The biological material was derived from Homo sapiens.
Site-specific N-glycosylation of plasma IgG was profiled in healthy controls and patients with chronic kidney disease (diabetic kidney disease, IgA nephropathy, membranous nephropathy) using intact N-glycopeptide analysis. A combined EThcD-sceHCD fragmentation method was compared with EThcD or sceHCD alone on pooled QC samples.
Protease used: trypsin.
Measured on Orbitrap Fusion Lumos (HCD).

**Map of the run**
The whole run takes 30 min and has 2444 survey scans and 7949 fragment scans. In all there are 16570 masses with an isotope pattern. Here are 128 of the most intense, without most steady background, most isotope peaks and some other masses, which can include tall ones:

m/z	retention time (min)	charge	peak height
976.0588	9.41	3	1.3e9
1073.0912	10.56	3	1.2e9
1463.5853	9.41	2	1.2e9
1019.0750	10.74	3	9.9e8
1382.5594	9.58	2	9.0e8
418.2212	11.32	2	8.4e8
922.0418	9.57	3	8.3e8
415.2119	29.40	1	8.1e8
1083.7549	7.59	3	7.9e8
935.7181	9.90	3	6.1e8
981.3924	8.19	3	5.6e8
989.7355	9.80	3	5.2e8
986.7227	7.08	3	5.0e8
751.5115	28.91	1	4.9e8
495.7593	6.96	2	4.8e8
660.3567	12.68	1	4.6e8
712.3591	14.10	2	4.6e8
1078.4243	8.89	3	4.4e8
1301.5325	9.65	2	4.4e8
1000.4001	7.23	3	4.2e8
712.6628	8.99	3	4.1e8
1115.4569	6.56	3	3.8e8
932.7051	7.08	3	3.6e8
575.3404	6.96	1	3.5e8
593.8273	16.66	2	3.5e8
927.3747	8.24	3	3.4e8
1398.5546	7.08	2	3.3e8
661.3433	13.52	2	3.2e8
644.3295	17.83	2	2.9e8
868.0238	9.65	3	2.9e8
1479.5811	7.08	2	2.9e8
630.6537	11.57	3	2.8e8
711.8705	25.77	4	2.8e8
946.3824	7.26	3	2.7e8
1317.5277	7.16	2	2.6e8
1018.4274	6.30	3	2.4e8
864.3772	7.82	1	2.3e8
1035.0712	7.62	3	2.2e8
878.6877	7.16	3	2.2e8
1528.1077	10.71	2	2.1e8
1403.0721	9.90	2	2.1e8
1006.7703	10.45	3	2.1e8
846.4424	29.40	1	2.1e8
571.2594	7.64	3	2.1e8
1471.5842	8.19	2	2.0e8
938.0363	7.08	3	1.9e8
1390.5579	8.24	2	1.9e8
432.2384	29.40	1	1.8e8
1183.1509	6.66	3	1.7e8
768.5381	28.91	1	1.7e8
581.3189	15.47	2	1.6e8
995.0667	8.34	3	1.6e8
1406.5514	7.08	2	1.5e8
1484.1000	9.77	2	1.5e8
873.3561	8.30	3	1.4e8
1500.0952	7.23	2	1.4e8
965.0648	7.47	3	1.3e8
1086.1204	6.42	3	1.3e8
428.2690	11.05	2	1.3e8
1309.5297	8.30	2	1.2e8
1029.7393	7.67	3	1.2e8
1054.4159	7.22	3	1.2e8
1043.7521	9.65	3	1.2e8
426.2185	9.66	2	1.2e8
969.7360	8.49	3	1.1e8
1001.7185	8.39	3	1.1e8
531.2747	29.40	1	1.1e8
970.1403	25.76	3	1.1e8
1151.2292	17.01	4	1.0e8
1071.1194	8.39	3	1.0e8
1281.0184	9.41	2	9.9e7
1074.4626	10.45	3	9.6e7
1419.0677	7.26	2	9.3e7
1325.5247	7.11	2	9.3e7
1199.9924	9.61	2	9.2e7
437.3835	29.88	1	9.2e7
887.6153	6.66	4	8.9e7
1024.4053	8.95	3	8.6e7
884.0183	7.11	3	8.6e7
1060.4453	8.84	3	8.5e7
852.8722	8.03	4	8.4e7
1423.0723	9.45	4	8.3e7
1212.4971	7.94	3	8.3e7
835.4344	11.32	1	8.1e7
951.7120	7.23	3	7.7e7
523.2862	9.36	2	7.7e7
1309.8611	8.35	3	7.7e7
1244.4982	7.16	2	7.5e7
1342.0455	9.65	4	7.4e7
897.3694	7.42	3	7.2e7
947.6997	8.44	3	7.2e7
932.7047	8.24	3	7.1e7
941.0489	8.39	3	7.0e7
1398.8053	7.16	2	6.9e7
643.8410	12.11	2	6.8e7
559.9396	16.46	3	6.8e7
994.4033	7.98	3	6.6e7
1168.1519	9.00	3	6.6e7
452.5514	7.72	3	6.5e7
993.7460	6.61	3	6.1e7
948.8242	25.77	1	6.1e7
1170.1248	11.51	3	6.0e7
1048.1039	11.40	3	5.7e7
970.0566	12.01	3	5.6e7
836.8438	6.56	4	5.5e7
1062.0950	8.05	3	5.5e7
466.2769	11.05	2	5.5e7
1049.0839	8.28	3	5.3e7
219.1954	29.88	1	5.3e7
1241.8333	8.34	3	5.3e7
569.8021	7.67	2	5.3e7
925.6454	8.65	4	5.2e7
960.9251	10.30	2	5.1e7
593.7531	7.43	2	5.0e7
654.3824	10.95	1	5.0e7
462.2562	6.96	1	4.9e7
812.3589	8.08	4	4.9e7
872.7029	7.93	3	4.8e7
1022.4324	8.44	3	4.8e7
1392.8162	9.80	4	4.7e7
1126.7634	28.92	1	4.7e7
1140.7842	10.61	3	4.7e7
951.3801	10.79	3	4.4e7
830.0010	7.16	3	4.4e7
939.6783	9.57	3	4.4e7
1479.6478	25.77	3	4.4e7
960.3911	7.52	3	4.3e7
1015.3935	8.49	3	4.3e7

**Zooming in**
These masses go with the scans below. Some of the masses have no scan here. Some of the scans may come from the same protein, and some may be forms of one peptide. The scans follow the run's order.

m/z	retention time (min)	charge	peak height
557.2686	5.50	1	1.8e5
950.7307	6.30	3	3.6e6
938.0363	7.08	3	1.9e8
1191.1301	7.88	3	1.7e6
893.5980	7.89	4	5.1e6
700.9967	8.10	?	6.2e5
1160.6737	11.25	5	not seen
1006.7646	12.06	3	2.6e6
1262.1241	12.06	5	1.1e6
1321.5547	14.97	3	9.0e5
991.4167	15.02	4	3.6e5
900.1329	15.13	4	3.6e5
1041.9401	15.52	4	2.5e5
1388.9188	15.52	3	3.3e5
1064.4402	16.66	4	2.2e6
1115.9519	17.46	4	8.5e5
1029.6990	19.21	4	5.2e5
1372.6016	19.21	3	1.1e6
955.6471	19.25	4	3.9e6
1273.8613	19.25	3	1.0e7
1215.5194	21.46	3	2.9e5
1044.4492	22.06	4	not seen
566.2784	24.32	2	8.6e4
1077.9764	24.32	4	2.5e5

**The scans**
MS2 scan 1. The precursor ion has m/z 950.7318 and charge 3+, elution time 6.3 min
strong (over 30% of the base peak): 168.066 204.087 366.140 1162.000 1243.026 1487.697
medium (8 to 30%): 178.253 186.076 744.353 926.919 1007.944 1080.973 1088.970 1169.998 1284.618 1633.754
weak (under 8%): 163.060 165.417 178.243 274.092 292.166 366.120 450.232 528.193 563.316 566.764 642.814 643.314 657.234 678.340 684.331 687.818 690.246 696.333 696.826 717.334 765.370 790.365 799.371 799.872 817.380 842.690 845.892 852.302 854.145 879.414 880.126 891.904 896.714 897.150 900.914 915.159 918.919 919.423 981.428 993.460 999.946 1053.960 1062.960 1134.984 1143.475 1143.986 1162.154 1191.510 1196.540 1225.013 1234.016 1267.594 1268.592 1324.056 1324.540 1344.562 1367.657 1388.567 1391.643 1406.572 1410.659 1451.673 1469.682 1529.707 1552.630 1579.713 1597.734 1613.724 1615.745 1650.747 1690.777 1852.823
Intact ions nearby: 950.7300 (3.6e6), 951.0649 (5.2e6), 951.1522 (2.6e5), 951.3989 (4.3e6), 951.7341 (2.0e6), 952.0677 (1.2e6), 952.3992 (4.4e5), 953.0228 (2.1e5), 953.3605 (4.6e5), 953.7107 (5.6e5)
Call: YKN[Glycan:HexNAc3Hex5Fuc1]NSDISSTR
Assignment confidence: strong, 90%
Protein: Immunoglobulin heavy constant mu (IGHM, P01871)
Fragment matches: 168.07 = HexNAc-2H2O, 186.08 = HexNAc-H2O, 204.09 = HexNAc, 292.17 = b(2), 366.14 = HexHexNAc, 450.23 = y(4), 528.19 = Hex2HexNAc, 563.32 = y(5), 642.81 = Y0^2+, 643.31 = Y0^2+ isotope, 678.34 = y(6), 744.35 = Y1^2+, 765.37 = y(7), 817.38 = b(7)-18, 845.89 = Y2^2+, 879.41 = y(8), 918.92 = Y2+Fuc^2+, 919.42 = Y2+Fuc^2+ isotope, 926.92 = Y3^2+, 993.46 = y(9), 1007.94 = Y4^2+, 1088.97 = Y5^2+, 1284.62 = Y0, 1487.70 = Y1, 1633.75 = Y1+Fuc, 1690.78 = Y2, 1852.82 = Y3

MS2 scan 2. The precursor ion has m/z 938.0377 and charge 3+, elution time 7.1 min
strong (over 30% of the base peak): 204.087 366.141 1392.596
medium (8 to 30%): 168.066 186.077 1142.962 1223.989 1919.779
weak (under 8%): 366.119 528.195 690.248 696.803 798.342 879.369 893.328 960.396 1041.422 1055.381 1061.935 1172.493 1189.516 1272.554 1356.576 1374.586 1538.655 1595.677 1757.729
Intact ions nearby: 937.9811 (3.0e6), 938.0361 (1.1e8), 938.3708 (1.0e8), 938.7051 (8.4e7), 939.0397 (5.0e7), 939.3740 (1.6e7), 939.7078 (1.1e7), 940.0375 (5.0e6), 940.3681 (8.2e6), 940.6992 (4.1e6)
Call: no reliable match

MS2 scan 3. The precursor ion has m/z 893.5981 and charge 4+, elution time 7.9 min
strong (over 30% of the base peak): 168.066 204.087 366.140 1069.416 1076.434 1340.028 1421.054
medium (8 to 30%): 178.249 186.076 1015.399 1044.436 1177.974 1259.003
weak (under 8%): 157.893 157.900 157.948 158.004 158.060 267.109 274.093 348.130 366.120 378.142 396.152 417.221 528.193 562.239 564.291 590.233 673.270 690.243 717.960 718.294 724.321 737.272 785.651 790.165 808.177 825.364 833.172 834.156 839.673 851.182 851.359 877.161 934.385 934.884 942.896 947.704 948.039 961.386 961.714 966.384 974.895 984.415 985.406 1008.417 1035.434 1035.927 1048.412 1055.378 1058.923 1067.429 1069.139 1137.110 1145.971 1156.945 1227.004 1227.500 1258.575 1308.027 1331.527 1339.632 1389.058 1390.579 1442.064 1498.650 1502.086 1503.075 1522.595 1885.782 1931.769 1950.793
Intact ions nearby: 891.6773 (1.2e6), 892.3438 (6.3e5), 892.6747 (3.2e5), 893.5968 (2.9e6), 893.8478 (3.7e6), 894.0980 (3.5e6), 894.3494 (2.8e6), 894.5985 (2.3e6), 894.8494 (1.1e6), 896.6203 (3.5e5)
Call: HEEGHM[Oxidation]LN[Glycan:HexNAc4Hex5]C[Carbamidomethyl]TC[Carbamidomethyl]FGQGR
Assignment confidence: strong, 90%
Protein: Fibronectin (FN1, P02751)
Fragment matches: 168.07 = HexNAc-2H2O, 186.08 = HexNAc-H2O, 204.09 = HexNAc, 267.11 = b(2), 366.14 = HexHexNAc, 378.14 = b(3)-18, 396.15 = b(3), 417.22 = y(4), 528.19 = Hex2HexNAc, 562.24 = a(5), 564.29 = y(5), 590.23 = b(5), 673.27 = b(6)-64, 717.96 = Y1^3+, 718.29 = Y1^3+ isotope, 724.32 = y(6), 737.27 = b(6), 785.65 = Y2^3+, 825.36 = y(7), 839.67 = Y3^3+, 947.70 = Y5^3+, 948.04 = Y5^3+ isotope, 974.90 = Y0^2+, 985.41 = y(8), 1076.43 = Y1^2+, 1177.97 = Y2^2+, 1259.00 = Y3^2+, 1340.03 = Y4^2+, 1421.05 = Y5^2+

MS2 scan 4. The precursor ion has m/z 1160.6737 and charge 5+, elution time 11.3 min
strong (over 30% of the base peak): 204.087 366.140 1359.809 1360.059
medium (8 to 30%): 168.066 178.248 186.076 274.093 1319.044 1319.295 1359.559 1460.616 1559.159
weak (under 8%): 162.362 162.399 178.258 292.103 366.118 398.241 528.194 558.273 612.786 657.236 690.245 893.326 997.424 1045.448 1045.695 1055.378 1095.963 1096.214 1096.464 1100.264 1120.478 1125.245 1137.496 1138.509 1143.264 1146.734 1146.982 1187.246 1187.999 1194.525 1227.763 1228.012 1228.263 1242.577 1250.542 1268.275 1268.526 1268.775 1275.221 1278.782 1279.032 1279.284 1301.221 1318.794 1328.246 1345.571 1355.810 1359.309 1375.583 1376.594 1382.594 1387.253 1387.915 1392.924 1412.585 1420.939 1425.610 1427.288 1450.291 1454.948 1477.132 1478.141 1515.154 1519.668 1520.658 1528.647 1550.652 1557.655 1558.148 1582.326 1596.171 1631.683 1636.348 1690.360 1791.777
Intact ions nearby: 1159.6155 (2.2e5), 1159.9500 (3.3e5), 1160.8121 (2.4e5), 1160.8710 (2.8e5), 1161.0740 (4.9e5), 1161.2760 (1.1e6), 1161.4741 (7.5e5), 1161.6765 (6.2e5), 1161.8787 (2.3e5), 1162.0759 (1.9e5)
Call: YNSC[Carbamidomethyl]APAC[Carbamidomethyl]QVTC[Carbamidomethyl]QHPEPLAC[Carbamidomethyl]PVQC[Carbamidomethyl]VEGC[Carbamidomethyl]HAHC[Carbamidomethyl]PPGK, glycosylated (about 1623 Da of glycan, composition uncertain)
Assignment confidence: strong, 90%
Protein: von Willebrand factor (VWF, P04275)
Fragment matches: 168.07 = HexNAc-2H2O, 186.08 = HexNAc-H2O, 204.09 = HexNAc, 366.14 = HexHexNAc, 398.24 = y(4), 528.19 = Hex2HexNAc, 558.27 = y(5), 1120.48 = y(10), 1137.50 = y(20)^2+, 1138.51 = y(29)^3+, 1194.53 = y(31)^3+, 1250.54 = y(22)^2+, 1392.92 = Y0^3+, 1460.62 = Y1^3+, 1520.66 = b(26)-17^2+, 1557.66 = b(27)^2+, 1558.15 = b(27)^2+ isotope, 1582.33 = Y3^3+, 1636.35 = Y4^3+, 1690.36 = Y5^3+

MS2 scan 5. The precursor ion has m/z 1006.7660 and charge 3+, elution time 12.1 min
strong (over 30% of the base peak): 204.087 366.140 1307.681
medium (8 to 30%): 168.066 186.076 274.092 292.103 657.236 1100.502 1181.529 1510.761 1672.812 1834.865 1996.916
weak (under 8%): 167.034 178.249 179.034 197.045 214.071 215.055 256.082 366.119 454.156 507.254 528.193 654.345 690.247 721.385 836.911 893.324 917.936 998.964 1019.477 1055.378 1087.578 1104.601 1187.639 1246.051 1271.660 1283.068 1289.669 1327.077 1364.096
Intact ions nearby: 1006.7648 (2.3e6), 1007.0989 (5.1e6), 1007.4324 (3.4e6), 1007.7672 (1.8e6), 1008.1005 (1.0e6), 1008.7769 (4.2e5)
Call: GLN[Glycan:HexNAc4Hex5NeuAc1]VTLSSTGR
Assignment confidence: strong, 90%
Protein: Complement C4-A (C4A, P0C0L4) (or a close relative)
Fragment matches: 168.07 = HexNAc-2H2O, 186.08 = HexNAc-H2O, 204.09 = HexNAc, 274.09 = NeuAc-H2O, 292.10 = NeuAc, 366.14 = HexHexNAc, 507.25 = y(5), 528.19 = Hex2HexNAc, 654.35 = Y1^2+, 657.24 = HexHexNAcNeuAc, 721.39 = y(7), 836.91 = Y3^2+, 917.94 = Y4^2+, 998.96 = Y5^2+, 1104.60 = Y0, 1307.68 = Y1, 1510.76 = Y2, 1672.81 = Y3, 1834.87 = Y4, 1996.92 = Y5

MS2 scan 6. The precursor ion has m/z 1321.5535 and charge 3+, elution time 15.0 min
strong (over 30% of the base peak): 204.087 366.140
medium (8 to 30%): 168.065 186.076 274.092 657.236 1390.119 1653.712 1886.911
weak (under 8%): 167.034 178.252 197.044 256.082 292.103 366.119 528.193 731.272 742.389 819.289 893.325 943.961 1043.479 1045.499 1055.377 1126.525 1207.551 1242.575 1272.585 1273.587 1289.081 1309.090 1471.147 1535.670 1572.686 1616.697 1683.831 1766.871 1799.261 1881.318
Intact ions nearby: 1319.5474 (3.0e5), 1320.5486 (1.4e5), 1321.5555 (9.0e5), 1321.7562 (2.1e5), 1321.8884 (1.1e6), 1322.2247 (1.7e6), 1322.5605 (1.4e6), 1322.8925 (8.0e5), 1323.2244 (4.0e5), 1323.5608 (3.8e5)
Call: LAN[Glycan:HexNAc5Hex6NeuAc1]LTQGEDQYYLR
Assignment confidence: strong, 90%
Protein: Clusterin (CLU, P10909)
Fragment matches: 168.07 = HexNAc-2H2O, 186.08 = HexNAc-H2O, 204.09 = HexNAc, 274.09 = NeuAc-H2O, 292.10 = NeuAc, 366.14 = HexHexNAc, 528.19 = Hex2HexNAc, 657.24 = HexHexNAcNeuAc, 742.39 = y(5), 943.96 = Y1^2+, 1043.48 = y(8), 1045.50 = Y2^2+, 1126.53 = Y3^2+, 1207.55 = Y4^2+, 1272.59 = y(10), 1273.59 = y(10) isotope, 1683.83 = Y0, 1886.91 = Y1

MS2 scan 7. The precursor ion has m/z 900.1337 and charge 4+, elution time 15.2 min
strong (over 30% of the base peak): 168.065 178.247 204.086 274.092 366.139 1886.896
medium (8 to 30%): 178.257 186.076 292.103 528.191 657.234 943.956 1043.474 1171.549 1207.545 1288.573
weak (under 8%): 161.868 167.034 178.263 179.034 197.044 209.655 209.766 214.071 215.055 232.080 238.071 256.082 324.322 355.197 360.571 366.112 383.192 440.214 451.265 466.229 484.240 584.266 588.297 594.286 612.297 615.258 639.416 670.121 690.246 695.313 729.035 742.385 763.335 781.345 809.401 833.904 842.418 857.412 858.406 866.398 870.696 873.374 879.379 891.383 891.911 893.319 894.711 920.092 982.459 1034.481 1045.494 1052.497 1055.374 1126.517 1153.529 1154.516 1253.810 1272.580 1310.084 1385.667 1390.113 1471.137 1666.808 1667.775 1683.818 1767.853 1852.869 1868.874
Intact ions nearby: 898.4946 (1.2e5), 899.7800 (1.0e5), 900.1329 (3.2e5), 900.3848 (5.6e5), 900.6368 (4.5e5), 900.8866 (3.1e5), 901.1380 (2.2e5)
Call: LAN[Glycan:HexNAc4Hex5NeuAc1]LTQGEDQYYLR
Assignment confidence: strong, 90%
Protein: Clusterin (CLU, P10909)
Fragment matches: 168.07 = HexNAc-2H2O, 186.08 = HexNAc-H2O, 204.09 = HexNAc, 274.09 = NeuAc-H2O, 292.10 = NeuAc, 366.14 = HexHexNAc, 440.21 = int. YYL, 451.27 = y(3), 528.19 = Hex2HexNAc, 657.23 = HexHexNAcNeuAc, 742.39 = y(5), 842.42 = Y0^2+, 857.41 = y(6), 943.96 = Y1^2+, 1043.47 = y(8), 1045.49 = Y2^2+, 1052.50 = b(10)-18, 1126.52 = Y3^2+, 1153.53 = y(9)-18, 1154.52 = y(9)-17, 1207.55 = Y4^2+, 1272.58 = y(10), 1288.57 = Y5^2+, 1385.67 = y(11), 1683.82 = Y0, 1886.90 = Y1

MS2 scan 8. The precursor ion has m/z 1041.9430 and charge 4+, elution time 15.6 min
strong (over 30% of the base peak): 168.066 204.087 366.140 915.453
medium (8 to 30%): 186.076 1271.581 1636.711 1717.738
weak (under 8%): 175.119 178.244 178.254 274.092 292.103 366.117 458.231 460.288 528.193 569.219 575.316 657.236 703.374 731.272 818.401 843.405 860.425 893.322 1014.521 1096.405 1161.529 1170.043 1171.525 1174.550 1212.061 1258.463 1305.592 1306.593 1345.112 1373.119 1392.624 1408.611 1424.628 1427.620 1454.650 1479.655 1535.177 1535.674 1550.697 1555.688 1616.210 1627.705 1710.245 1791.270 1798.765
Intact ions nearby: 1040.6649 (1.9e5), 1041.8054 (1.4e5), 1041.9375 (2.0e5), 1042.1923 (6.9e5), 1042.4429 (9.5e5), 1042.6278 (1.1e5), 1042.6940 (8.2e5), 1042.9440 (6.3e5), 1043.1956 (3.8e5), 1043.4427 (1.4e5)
Call: GLTFQQNASSMC[Carbamidomethyl]VPDQDTAIR carrying about 1826 Da of N-glycan of unsettled composition
Assignment confidence: strong, 90%
Protein: Immunoglobulin heavy constant mu (IGHM, P01871) (or a close relative)
Fragment matches: 168.07 = HexNAc-2H2O, 175.12 = y(1), 186.08 = HexNAc-H2O, 204.09 = HexNAc, 366.14 = HexHexNAc, 458.23 = y(8)^2+, 460.29 = y(4), 528.19 = Hex2HexNAc, 575.32 = y(5), 703.37 = y(6), 818.40 = y(7), 843.41 = b(8)-17, 860.43 = b(8), 915.45 = y(8), 1014.52 = y(9), 1170.04 = Y0^2+, 1174.55 = y(10), 1271.58 = Y1^2+, 1305.59 = y(11), 1306.59 = y(11) isotope, 1373.12 = Y2^2+, 1392.62 = y(12), 1424.63 = b(13), 1479.66 = y(13), 1535.18 = Y4^2+, 1535.67 = Y4^2+ isotope, 1550.70 = y(14), 1616.21 = Y5^2+, 1636.71 = b(15)

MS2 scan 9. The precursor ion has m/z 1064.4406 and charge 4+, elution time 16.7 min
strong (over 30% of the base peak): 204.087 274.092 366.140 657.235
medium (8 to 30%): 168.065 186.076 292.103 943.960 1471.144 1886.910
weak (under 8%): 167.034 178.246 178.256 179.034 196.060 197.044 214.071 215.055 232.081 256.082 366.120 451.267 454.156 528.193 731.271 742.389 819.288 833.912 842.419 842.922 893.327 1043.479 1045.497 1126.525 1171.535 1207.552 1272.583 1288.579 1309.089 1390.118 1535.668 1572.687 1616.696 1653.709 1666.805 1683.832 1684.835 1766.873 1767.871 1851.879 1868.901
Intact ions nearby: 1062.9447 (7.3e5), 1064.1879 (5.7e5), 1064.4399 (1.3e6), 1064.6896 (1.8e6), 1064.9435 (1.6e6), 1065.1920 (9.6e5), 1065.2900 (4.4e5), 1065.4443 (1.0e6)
Call: LAN[Glycan:HexNAc5Hex6NeuAc2]LTQGEDQYYLR as its M+1 isotope
Assignment confidence: strong, 90%
Protein: Clusterin (CLU, P10909)
Fragment matches: 168.07 = HexNAc-2H2O, 186.08 = HexNAc-H2O, 204.09 = HexNAc, 274.09 = NeuAc-H2O, 292.10 = NeuAc, 366.14 = HexHexNAc, 451.27 = y(3), 528.19 = Hex2HexNAc, 657.24 = HexHexNAcNeuAc, 742.39 = y(5), 842.42 = Y0^2+, 842.92 = Y0^2+ isotope, 943.96 = Y1^2+, 1043.48 = y(8), 1045.50 = Y2^2+, 1126.53 = Y3^2+, 1171.54 = y(9), 1207.55 = Y4^2+, 1272.58 = y(10), 1288.58 = Y5^2+, 1683.83 = Y0, 1684.84 = Y0 isotope, 1886.91 = Y1

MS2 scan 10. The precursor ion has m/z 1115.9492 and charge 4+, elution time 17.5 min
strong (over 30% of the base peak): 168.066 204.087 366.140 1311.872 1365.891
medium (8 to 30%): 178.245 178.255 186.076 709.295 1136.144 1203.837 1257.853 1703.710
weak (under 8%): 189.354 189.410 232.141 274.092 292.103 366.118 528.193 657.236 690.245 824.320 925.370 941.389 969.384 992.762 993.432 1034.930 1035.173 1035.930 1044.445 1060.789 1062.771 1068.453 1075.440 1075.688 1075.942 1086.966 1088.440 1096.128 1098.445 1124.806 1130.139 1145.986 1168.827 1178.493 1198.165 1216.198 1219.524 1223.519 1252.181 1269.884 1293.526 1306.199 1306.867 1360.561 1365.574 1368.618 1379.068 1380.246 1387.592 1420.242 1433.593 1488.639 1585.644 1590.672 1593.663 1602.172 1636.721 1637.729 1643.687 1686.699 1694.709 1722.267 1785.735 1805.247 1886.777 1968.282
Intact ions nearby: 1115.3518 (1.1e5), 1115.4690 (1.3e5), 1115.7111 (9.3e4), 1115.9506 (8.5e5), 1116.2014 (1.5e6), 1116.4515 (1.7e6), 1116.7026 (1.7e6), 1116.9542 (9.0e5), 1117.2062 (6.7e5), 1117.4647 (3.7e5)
Call: none found

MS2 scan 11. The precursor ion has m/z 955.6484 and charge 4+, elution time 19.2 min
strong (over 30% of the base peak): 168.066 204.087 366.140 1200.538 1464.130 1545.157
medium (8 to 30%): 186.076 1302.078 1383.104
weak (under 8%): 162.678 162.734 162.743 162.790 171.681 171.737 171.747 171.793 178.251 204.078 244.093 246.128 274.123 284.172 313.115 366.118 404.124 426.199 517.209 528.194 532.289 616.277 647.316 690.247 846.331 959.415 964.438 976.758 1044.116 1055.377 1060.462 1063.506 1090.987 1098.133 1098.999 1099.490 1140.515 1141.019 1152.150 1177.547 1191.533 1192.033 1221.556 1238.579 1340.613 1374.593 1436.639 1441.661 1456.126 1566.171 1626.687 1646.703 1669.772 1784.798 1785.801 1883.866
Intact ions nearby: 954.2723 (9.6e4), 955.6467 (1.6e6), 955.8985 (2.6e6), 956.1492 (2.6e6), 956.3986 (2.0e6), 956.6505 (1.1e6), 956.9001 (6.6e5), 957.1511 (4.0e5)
Call: DQC[Carbamidomethyl]IVDDITYNVN[Glycan:HexNAc4Hex5]DTFHK
Assignment confidence: strong, 90%
Protein: Fibronectin (FN1, P02751)
Fragment matches: 168.07 = HexNAc-2H2O, 186.08 = HexNAc-H2O, 204.09 = HexNAc, 244.09 = b(2), 246.13 = int. C[Carbamidomethyl]I-28, 274.12 = int. C[Carbamidomethyl]I, 284.17 = y(2), 366.14 = HexHexNAc, 404.12 = b(3), 517.21 = b(4), 528.19 = Hex2HexNAc, 532.29 = y(4), 616.28 = b(5), 647.32 = y(5), 846.33 = b(7), 959.42 = b(8), 1060.46 = b(9), 1099.00 = Y0^2+, 1200.54 = Y1^2+, 1221.56 = y(10)-17, 1238.58 = y(10), 1302.08 = Y2^2+, 1383.10 = Y3^2+, 1436.64 = b(12), 1464.13 = Y4^2+, 1545.16 = Y5^2+

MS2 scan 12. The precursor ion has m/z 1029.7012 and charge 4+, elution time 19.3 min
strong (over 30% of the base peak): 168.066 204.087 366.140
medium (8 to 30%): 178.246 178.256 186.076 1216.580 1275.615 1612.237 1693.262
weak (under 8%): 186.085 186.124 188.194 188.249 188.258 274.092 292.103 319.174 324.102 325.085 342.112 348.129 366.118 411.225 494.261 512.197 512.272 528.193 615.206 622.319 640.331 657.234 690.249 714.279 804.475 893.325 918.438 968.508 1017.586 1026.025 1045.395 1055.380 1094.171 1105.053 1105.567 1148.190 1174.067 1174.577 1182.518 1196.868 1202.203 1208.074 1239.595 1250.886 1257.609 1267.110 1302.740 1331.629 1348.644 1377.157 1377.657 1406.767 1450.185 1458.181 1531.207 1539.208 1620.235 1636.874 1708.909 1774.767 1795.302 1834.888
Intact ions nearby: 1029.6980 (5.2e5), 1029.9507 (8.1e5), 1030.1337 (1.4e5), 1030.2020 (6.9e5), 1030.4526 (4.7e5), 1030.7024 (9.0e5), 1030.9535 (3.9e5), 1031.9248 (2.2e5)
Call: LAGKPTHVNVSVVMAEVDGTC[Carbamidomethyl]Y with an N-glycan of about 1769 Da, composition not settled
Assignment confidence: strong, 90%
Protein: Isoform 1 of Immunoglobulin heavy constant alpha 1 (IGHA1, P01876-1)
Fragment matches: 168.07 = HexNAc-2H2O, 186.08 = HexNAc-H2O, 186.12 = int. GK, 204.09 = HexNAc, 324.10 = y(2)-18, 342.11 = y(2), 366.14 = HexHexNAc, 512.20 = HexHexNAcFuc, 528.19 = Hex2HexNAc, 615.21 = y(5), 714.28 = y(6), 804.48 = b(8), 918.44 = Y2^3+, 1017.59 = b(10), 1045.40 = y(9), 1174.07 = Y0^2+, 1174.58 = Y0^2+ isotope, 1275.62 = Y1^2+, 1348.64 = Y1+Fuc^2+, 1377.16 = Y2^2+, 1377.66 = Y2^2+ isotope, 1450.19 = Y2+Fuc^2+, 1458.18 = Y3^2+, 1539.21 = Y4^2+, 1620.24 = Y5^2+

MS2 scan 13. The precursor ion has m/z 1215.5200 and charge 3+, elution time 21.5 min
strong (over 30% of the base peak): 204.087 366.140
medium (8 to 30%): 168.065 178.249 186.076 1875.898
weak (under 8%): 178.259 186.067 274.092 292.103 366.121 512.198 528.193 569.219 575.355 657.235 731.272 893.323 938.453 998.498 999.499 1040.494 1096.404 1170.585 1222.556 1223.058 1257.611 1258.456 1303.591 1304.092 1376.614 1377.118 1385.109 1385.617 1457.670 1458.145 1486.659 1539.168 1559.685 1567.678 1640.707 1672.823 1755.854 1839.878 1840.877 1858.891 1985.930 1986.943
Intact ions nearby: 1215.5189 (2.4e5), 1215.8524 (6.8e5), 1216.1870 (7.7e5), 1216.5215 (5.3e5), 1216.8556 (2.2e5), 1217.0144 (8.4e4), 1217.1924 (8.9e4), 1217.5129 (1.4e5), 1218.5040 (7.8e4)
Call: NTSISTAYMELSSLR carrying about 1972 Da of N-glycan of unsettled composition
Assignment confidence: strong, 90%
Protein: Immunoglobulin heavy variable 1-8 (IGHV1-8, P0DP01)
Fragment matches: 168.07 = HexNAc-2H2O, 186.08 = HexNAc-H2O, 204.09 = HexNAc, 366.14 = HexHexNAc, 512.20 = HexHexNAcFuc, 528.19 = Hex2HexNAc, 575.36 = y(5), 938.45 = Y1^2+, 998.50 = y(8), 1170.59 = y(10), 1257.61 = y(11), 1385.62 = b(13), 1672.82 = Y0, 1875.90 = Y1

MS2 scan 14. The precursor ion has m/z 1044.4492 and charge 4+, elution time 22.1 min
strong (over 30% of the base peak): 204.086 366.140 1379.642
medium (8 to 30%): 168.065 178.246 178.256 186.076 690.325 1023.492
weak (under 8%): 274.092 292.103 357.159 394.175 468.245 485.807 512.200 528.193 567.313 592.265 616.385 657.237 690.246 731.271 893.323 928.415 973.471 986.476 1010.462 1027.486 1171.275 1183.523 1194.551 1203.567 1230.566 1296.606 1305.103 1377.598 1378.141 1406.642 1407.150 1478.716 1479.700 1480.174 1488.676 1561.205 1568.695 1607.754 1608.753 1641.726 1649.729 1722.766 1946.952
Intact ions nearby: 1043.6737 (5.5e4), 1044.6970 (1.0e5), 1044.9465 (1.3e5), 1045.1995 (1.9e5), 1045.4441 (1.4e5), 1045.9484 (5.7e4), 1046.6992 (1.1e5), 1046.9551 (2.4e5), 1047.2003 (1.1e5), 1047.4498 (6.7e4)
Call: NVSC[Carbamidomethyl]PQLEVPVC[Carbamidomethyl]PSGFQLSC[Carbamidomethyl]K with an N-glycan of about 1769 Da, composition not settled
Assignment confidence: strong, 90%
Protein: von Willebrand factor (VWF, P04275)
Fragment matches: 168.07 = HexNAc-2H2O, 186.08 = HexNAc-H2O, 204.09 = HexNAc, 357.16 = int. PVC[Carbamidomethyl], 366.14 = HexHexNAc, 394.18 = y(3), 468.25 = int. PQLE, 512.20 = HexHexNAcFuc, 528.19 = Hex2HexNAc, 567.31 = int. PQLEV, 592.27 = y(10)^2+, 690.33 = y(12)^2+, 928.42 = b(8), 973.47 = y(17)^2+, 1010.46 = b(9)-17, 1023.49 = y(9), 1027.49 = b(9), 1183.52 = y(10), 1203.57 = Y0^2+, 1305.10 = Y1^2+, 1378.14 = Y1+Fuc^2+, 1379.64 = y(12), 1406.64 = Y2^2+, 1407.15 = Y2^2+ isotope, 1478.72 = y(13), 1568.70 = Y4^2+, 1607.75 = y(14), 1608.75 = y(14) isotope, 1649.73 = Y5^2+

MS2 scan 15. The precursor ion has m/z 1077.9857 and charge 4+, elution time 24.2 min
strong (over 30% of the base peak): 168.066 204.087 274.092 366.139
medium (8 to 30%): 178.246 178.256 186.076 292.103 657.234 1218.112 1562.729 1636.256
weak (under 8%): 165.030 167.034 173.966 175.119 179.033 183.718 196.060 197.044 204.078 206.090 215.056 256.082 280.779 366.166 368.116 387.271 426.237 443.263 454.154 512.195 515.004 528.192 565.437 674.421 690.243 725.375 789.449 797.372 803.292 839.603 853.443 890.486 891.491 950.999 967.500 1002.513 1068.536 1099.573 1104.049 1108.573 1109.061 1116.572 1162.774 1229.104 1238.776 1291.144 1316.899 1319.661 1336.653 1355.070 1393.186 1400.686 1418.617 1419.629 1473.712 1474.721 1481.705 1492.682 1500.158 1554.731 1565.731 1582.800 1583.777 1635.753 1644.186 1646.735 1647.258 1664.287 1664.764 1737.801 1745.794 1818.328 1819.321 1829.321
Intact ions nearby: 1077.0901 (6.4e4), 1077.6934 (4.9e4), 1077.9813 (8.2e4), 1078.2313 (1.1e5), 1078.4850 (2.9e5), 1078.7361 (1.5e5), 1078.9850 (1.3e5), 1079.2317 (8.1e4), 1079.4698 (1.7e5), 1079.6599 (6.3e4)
Call: LDAPTNLQFVNETDSTVLVR plus an N-glycan near 2077 Da; its composition is open
Assignment confidence: strong, 90%
Protein: Fibronectin (FN1, P02751)
Fragment matches: 168.07 = HexNAc-2H2O, 175.12 = y(1), 186.08 = HexNAc-H2O, 204.09 = HexNAc, 366.14 = HexHexNAc, 387.27 = y(3), 426.24 = int. PTNL, 512.20 = HexHexNAcFuc, 528.19 = Hex2HexNAc, 674.42 = y(6), 725.38 = b(7), 789.45 = y(7), 853.44 = b(8), 890.49 = y(8), 1002.51 = y(18)^2+, 1099.57 = b(10), 1116.57 = y(10)-17, 1218.11 = Y1^2+, 1291.14 = Y1+Fuc^2+, 1319.66 = Y2^2+, 1400.69 = Y3^2+, 1481.71 = Y4^2+, 1562.73 = Y5^2+

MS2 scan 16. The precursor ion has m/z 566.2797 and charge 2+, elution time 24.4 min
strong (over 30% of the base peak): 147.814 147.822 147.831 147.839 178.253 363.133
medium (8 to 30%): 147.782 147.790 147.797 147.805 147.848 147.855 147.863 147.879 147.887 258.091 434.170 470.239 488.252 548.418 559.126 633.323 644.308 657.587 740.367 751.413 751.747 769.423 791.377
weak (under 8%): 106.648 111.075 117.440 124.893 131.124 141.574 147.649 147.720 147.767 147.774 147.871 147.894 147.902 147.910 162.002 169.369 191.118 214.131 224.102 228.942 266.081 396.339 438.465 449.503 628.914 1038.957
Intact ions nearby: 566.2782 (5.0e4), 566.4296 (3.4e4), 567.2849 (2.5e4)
Call: GPSVFPLAPC[Carbamidomethyl]S
Assignment confidence: very strong, 99%
Protein: Immunoglobulin heavy constant gamma 2 (IGHG2, P01859) (or a close relative)
Fragment matches: 224.10 = b(3)-18, 266.08 = y(2), 363.13 = y(3), 434.17 = y(4), 470.24 = b(5)-18, 488.25 = b(5), 644.31 = y(6), 751.41 = b(8)-18, 769.42 = b(8), 791.38 = y(7)

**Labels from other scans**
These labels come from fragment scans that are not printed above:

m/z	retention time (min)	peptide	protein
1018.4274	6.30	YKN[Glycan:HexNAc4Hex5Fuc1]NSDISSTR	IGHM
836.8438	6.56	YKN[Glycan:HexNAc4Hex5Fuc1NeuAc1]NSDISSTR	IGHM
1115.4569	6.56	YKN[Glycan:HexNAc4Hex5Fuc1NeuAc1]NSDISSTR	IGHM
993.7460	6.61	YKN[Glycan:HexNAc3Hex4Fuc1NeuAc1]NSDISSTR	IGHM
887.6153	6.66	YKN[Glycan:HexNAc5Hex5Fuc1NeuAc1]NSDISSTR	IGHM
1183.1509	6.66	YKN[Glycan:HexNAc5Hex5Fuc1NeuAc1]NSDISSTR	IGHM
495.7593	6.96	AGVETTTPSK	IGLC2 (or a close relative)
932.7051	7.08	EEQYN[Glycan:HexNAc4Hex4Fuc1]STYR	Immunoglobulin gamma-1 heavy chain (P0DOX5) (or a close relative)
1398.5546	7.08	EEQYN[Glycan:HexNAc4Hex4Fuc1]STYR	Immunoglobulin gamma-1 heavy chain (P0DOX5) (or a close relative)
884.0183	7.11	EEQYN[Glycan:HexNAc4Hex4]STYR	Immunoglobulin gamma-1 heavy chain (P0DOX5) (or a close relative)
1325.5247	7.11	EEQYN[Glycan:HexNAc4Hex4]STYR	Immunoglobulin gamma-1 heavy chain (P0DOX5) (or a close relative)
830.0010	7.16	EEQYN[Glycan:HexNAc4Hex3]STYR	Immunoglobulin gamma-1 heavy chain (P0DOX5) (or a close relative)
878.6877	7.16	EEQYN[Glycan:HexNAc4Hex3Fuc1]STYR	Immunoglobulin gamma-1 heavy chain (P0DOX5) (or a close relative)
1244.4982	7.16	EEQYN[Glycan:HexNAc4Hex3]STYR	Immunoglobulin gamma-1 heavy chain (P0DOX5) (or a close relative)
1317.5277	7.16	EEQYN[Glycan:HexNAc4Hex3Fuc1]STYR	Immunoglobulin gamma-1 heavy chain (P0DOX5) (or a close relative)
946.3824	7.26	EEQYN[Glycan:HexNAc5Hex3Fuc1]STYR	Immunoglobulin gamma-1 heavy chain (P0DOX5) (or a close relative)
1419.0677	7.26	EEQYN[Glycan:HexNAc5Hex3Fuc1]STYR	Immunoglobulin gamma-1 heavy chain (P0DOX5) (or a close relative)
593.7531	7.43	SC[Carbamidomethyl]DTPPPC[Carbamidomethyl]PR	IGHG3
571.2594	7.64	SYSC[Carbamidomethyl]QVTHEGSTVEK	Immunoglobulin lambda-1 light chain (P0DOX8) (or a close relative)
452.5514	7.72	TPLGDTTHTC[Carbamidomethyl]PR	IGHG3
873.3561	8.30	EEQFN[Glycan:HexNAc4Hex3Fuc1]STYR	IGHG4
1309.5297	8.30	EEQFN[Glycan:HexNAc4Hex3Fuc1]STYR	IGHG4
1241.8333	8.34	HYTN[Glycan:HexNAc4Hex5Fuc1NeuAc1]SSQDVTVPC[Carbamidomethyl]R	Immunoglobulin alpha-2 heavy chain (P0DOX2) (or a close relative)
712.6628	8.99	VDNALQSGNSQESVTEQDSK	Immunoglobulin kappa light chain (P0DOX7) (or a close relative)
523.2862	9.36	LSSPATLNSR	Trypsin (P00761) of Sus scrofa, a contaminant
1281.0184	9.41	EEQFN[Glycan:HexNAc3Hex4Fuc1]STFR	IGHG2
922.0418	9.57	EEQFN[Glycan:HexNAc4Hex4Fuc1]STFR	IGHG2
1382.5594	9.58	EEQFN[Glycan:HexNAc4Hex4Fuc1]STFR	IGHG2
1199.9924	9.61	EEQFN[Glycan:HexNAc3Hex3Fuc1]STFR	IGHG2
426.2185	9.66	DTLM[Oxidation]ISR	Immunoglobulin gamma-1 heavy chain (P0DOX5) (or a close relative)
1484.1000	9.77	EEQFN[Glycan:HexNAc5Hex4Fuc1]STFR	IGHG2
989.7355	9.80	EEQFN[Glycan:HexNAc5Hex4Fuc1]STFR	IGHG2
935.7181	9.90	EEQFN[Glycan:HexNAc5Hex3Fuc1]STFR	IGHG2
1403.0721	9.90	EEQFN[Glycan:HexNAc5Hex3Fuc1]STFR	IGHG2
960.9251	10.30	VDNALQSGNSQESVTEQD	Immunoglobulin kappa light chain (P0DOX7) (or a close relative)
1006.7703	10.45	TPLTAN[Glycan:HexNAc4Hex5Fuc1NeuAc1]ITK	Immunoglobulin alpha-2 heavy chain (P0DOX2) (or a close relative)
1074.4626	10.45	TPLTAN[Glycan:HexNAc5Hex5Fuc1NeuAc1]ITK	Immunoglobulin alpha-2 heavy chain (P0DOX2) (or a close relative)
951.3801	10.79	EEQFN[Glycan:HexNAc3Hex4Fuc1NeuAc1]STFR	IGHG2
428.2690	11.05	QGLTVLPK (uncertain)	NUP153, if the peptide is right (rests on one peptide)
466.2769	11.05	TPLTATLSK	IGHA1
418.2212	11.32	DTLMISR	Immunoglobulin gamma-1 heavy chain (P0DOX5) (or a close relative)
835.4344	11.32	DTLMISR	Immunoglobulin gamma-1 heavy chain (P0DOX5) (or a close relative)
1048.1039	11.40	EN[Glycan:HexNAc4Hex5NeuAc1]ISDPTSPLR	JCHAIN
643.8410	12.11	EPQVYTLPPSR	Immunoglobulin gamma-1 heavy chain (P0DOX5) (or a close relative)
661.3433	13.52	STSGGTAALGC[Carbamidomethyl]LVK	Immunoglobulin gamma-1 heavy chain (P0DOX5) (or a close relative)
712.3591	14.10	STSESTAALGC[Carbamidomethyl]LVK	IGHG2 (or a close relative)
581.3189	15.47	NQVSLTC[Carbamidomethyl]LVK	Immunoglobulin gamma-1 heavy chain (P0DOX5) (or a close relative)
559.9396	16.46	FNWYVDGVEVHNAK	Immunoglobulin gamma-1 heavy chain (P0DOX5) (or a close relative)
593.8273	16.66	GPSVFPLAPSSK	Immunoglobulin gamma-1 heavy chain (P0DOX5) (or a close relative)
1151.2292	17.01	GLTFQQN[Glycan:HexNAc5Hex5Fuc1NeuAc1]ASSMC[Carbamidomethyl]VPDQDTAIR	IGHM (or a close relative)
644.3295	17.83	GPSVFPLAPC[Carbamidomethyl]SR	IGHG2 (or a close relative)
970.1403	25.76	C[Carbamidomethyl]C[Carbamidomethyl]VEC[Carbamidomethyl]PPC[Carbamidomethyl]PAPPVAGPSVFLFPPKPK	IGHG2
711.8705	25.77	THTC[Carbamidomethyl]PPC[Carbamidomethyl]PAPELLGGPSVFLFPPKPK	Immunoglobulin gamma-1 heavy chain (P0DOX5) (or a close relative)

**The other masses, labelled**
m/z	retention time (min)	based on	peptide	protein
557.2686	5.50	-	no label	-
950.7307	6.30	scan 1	YKN[Glycan:HexNAc3Hex5Fuc1]NSDISSTR	IGHM
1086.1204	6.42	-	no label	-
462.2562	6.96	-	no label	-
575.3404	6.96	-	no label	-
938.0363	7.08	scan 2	no label	-
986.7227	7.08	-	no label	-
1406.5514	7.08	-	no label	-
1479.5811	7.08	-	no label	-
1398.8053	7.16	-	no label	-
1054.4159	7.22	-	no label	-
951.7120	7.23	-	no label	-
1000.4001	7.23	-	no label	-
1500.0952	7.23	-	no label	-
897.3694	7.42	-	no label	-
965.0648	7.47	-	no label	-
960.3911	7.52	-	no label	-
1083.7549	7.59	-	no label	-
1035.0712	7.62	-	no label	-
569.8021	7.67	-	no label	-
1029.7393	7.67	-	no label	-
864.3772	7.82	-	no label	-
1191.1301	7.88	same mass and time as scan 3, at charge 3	HEEGHM[Oxidation]LN[Glycan:HexNAc4Hex5]C[Carbamidomethyl]TC[Carbamidomethyl]FGQGR	FN1
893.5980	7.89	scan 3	HEEGHM[Oxidation]LN[Glycan:HexNAc4Hex5]C[Carbamidomethyl]TC[Carbamidomethyl]FGQGR	FN1
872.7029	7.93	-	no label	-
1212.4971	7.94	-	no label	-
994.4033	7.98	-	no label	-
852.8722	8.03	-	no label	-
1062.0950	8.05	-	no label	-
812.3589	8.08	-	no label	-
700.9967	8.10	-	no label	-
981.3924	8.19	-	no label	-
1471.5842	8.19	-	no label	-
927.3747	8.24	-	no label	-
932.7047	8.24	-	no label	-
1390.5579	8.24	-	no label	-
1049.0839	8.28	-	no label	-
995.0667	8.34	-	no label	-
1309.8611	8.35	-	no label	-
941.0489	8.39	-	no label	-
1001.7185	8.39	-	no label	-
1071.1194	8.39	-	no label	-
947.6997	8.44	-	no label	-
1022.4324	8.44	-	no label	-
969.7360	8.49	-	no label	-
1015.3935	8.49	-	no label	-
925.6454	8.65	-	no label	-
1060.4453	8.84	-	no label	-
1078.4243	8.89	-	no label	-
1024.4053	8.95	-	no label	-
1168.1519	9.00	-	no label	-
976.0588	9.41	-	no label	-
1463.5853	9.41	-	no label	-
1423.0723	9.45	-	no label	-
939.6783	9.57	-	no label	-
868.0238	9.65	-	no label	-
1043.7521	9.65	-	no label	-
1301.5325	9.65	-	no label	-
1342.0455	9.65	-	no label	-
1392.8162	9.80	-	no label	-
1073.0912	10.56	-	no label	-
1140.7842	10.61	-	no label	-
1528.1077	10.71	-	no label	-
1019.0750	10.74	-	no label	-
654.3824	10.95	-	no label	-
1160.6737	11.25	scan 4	YNSC[Carbamidomethyl]APAC[Carbamidomethyl]QVTC[Carbamidomethyl]QHPEPLAC[Carbamidomethyl]PVQC[Carbamidomethyl]VEGC[Carbamidomethyl]HAHC[Carbamidomethyl]PPGK plus an N-glycan near 1623 Da; its composition is open	VWF
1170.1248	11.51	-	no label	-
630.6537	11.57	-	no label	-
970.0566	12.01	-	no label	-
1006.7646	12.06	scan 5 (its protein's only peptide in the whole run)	GLN[Glycan:HexNAc4Hex5NeuAc1]VTLSSTGR	C4A (or a close relative) (rests on one peptide)
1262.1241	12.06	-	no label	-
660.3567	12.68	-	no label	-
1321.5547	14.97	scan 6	LAN[Glycan:HexNAc5Hex6NeuAc1]LTQGEDQYYLR	CLU
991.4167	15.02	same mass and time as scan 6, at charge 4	LAN[Glycan:HexNAc5Hex6NeuAc1]LTQGEDQYYLR	CLU
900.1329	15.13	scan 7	LAN[Glycan:HexNAc4Hex5NeuAc1]LTQGEDQYYLR	CLU
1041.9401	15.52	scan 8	GLTFQQNASSMC[Carbamidomethyl]VPDQDTAIR, glycosylated (about 1826 Da of glycan, composition uncertain)	IGHM (or a close relative)
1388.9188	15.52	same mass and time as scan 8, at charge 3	GLTFQQNASSMC[Carbamidomethyl]VPDQDTAIR carrying about 1826 Da of N-glycan of unsettled composition	IGHM (or a close relative)
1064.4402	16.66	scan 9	LAN[Glycan:HexNAc5Hex6NeuAc2]LTQGEDQYYLR as its M+1 isotope	CLU
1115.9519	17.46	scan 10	no label	-
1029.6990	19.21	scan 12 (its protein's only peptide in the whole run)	LAGKPTHVNVSVVMAEVDGTC[Carbamidomethyl]Y with an N-glycan of about 1769 Da, composition not settled	IGHA1 (rests on one peptide)
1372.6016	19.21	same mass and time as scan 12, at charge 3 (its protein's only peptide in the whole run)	LAGKPTHVNVSVVMAEVDGTC[Carbamidomethyl]Y with an N-glycan of about 1769 Da, composition not settled	IGHA1 (rests on one peptide)
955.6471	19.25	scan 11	DQC[Carbamidomethyl]IVDDITYNVN[Glycan:HexNAc4Hex5]DTFHK	FN1
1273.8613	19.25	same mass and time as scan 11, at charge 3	DQC[Carbamidomethyl]IVDDITYNVN[Glycan:HexNAc4Hex5]DTFHK	FN1
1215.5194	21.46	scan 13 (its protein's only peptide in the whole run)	NTSISTAYMELSSLR, glycosylated (about 1972 Da of glycan, composition uncertain)	IGHV1-8 (rests on one peptide)
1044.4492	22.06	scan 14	NVSC[Carbamidomethyl]PQLEVPVC[Carbamidomethyl]PSGFQLSC[Carbamidomethyl]K plus an N-glycan near 1769 Da; its composition is open	VWF
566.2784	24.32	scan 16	GPSVFPLAPC[Carbamidomethyl]S	IGHG2 (or a close relative)
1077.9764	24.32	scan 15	LDAPTNLQFVNETDSTVLVR carrying about 2077 Da of N-glycan of unsettled composition	FN1
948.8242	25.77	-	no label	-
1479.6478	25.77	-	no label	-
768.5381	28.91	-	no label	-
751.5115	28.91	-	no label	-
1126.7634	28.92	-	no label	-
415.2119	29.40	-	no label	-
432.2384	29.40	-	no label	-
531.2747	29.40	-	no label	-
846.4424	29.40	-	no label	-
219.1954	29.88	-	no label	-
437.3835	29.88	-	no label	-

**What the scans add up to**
- Scans 1 and 8: 2 peptides of Immunoglobulin heavy constant mu (IGHM, P01871). These scans cover residues 44-54 and 203-223 of its 474 residues. 1 of the peptides could also come from a close relative.
- Scans 3, 11 and 15: 3 peptides of Fibronectin (FN1, P02751). These scans cover residues 516-533, 535-550 and 997-1016 of its 2477 residues.
- Scans 4 and 14: 2 peptides of von Willebrand factor (VWF, P04275). These scans cover residues 1146-1181 and 2546-2566 of its 2813 residues.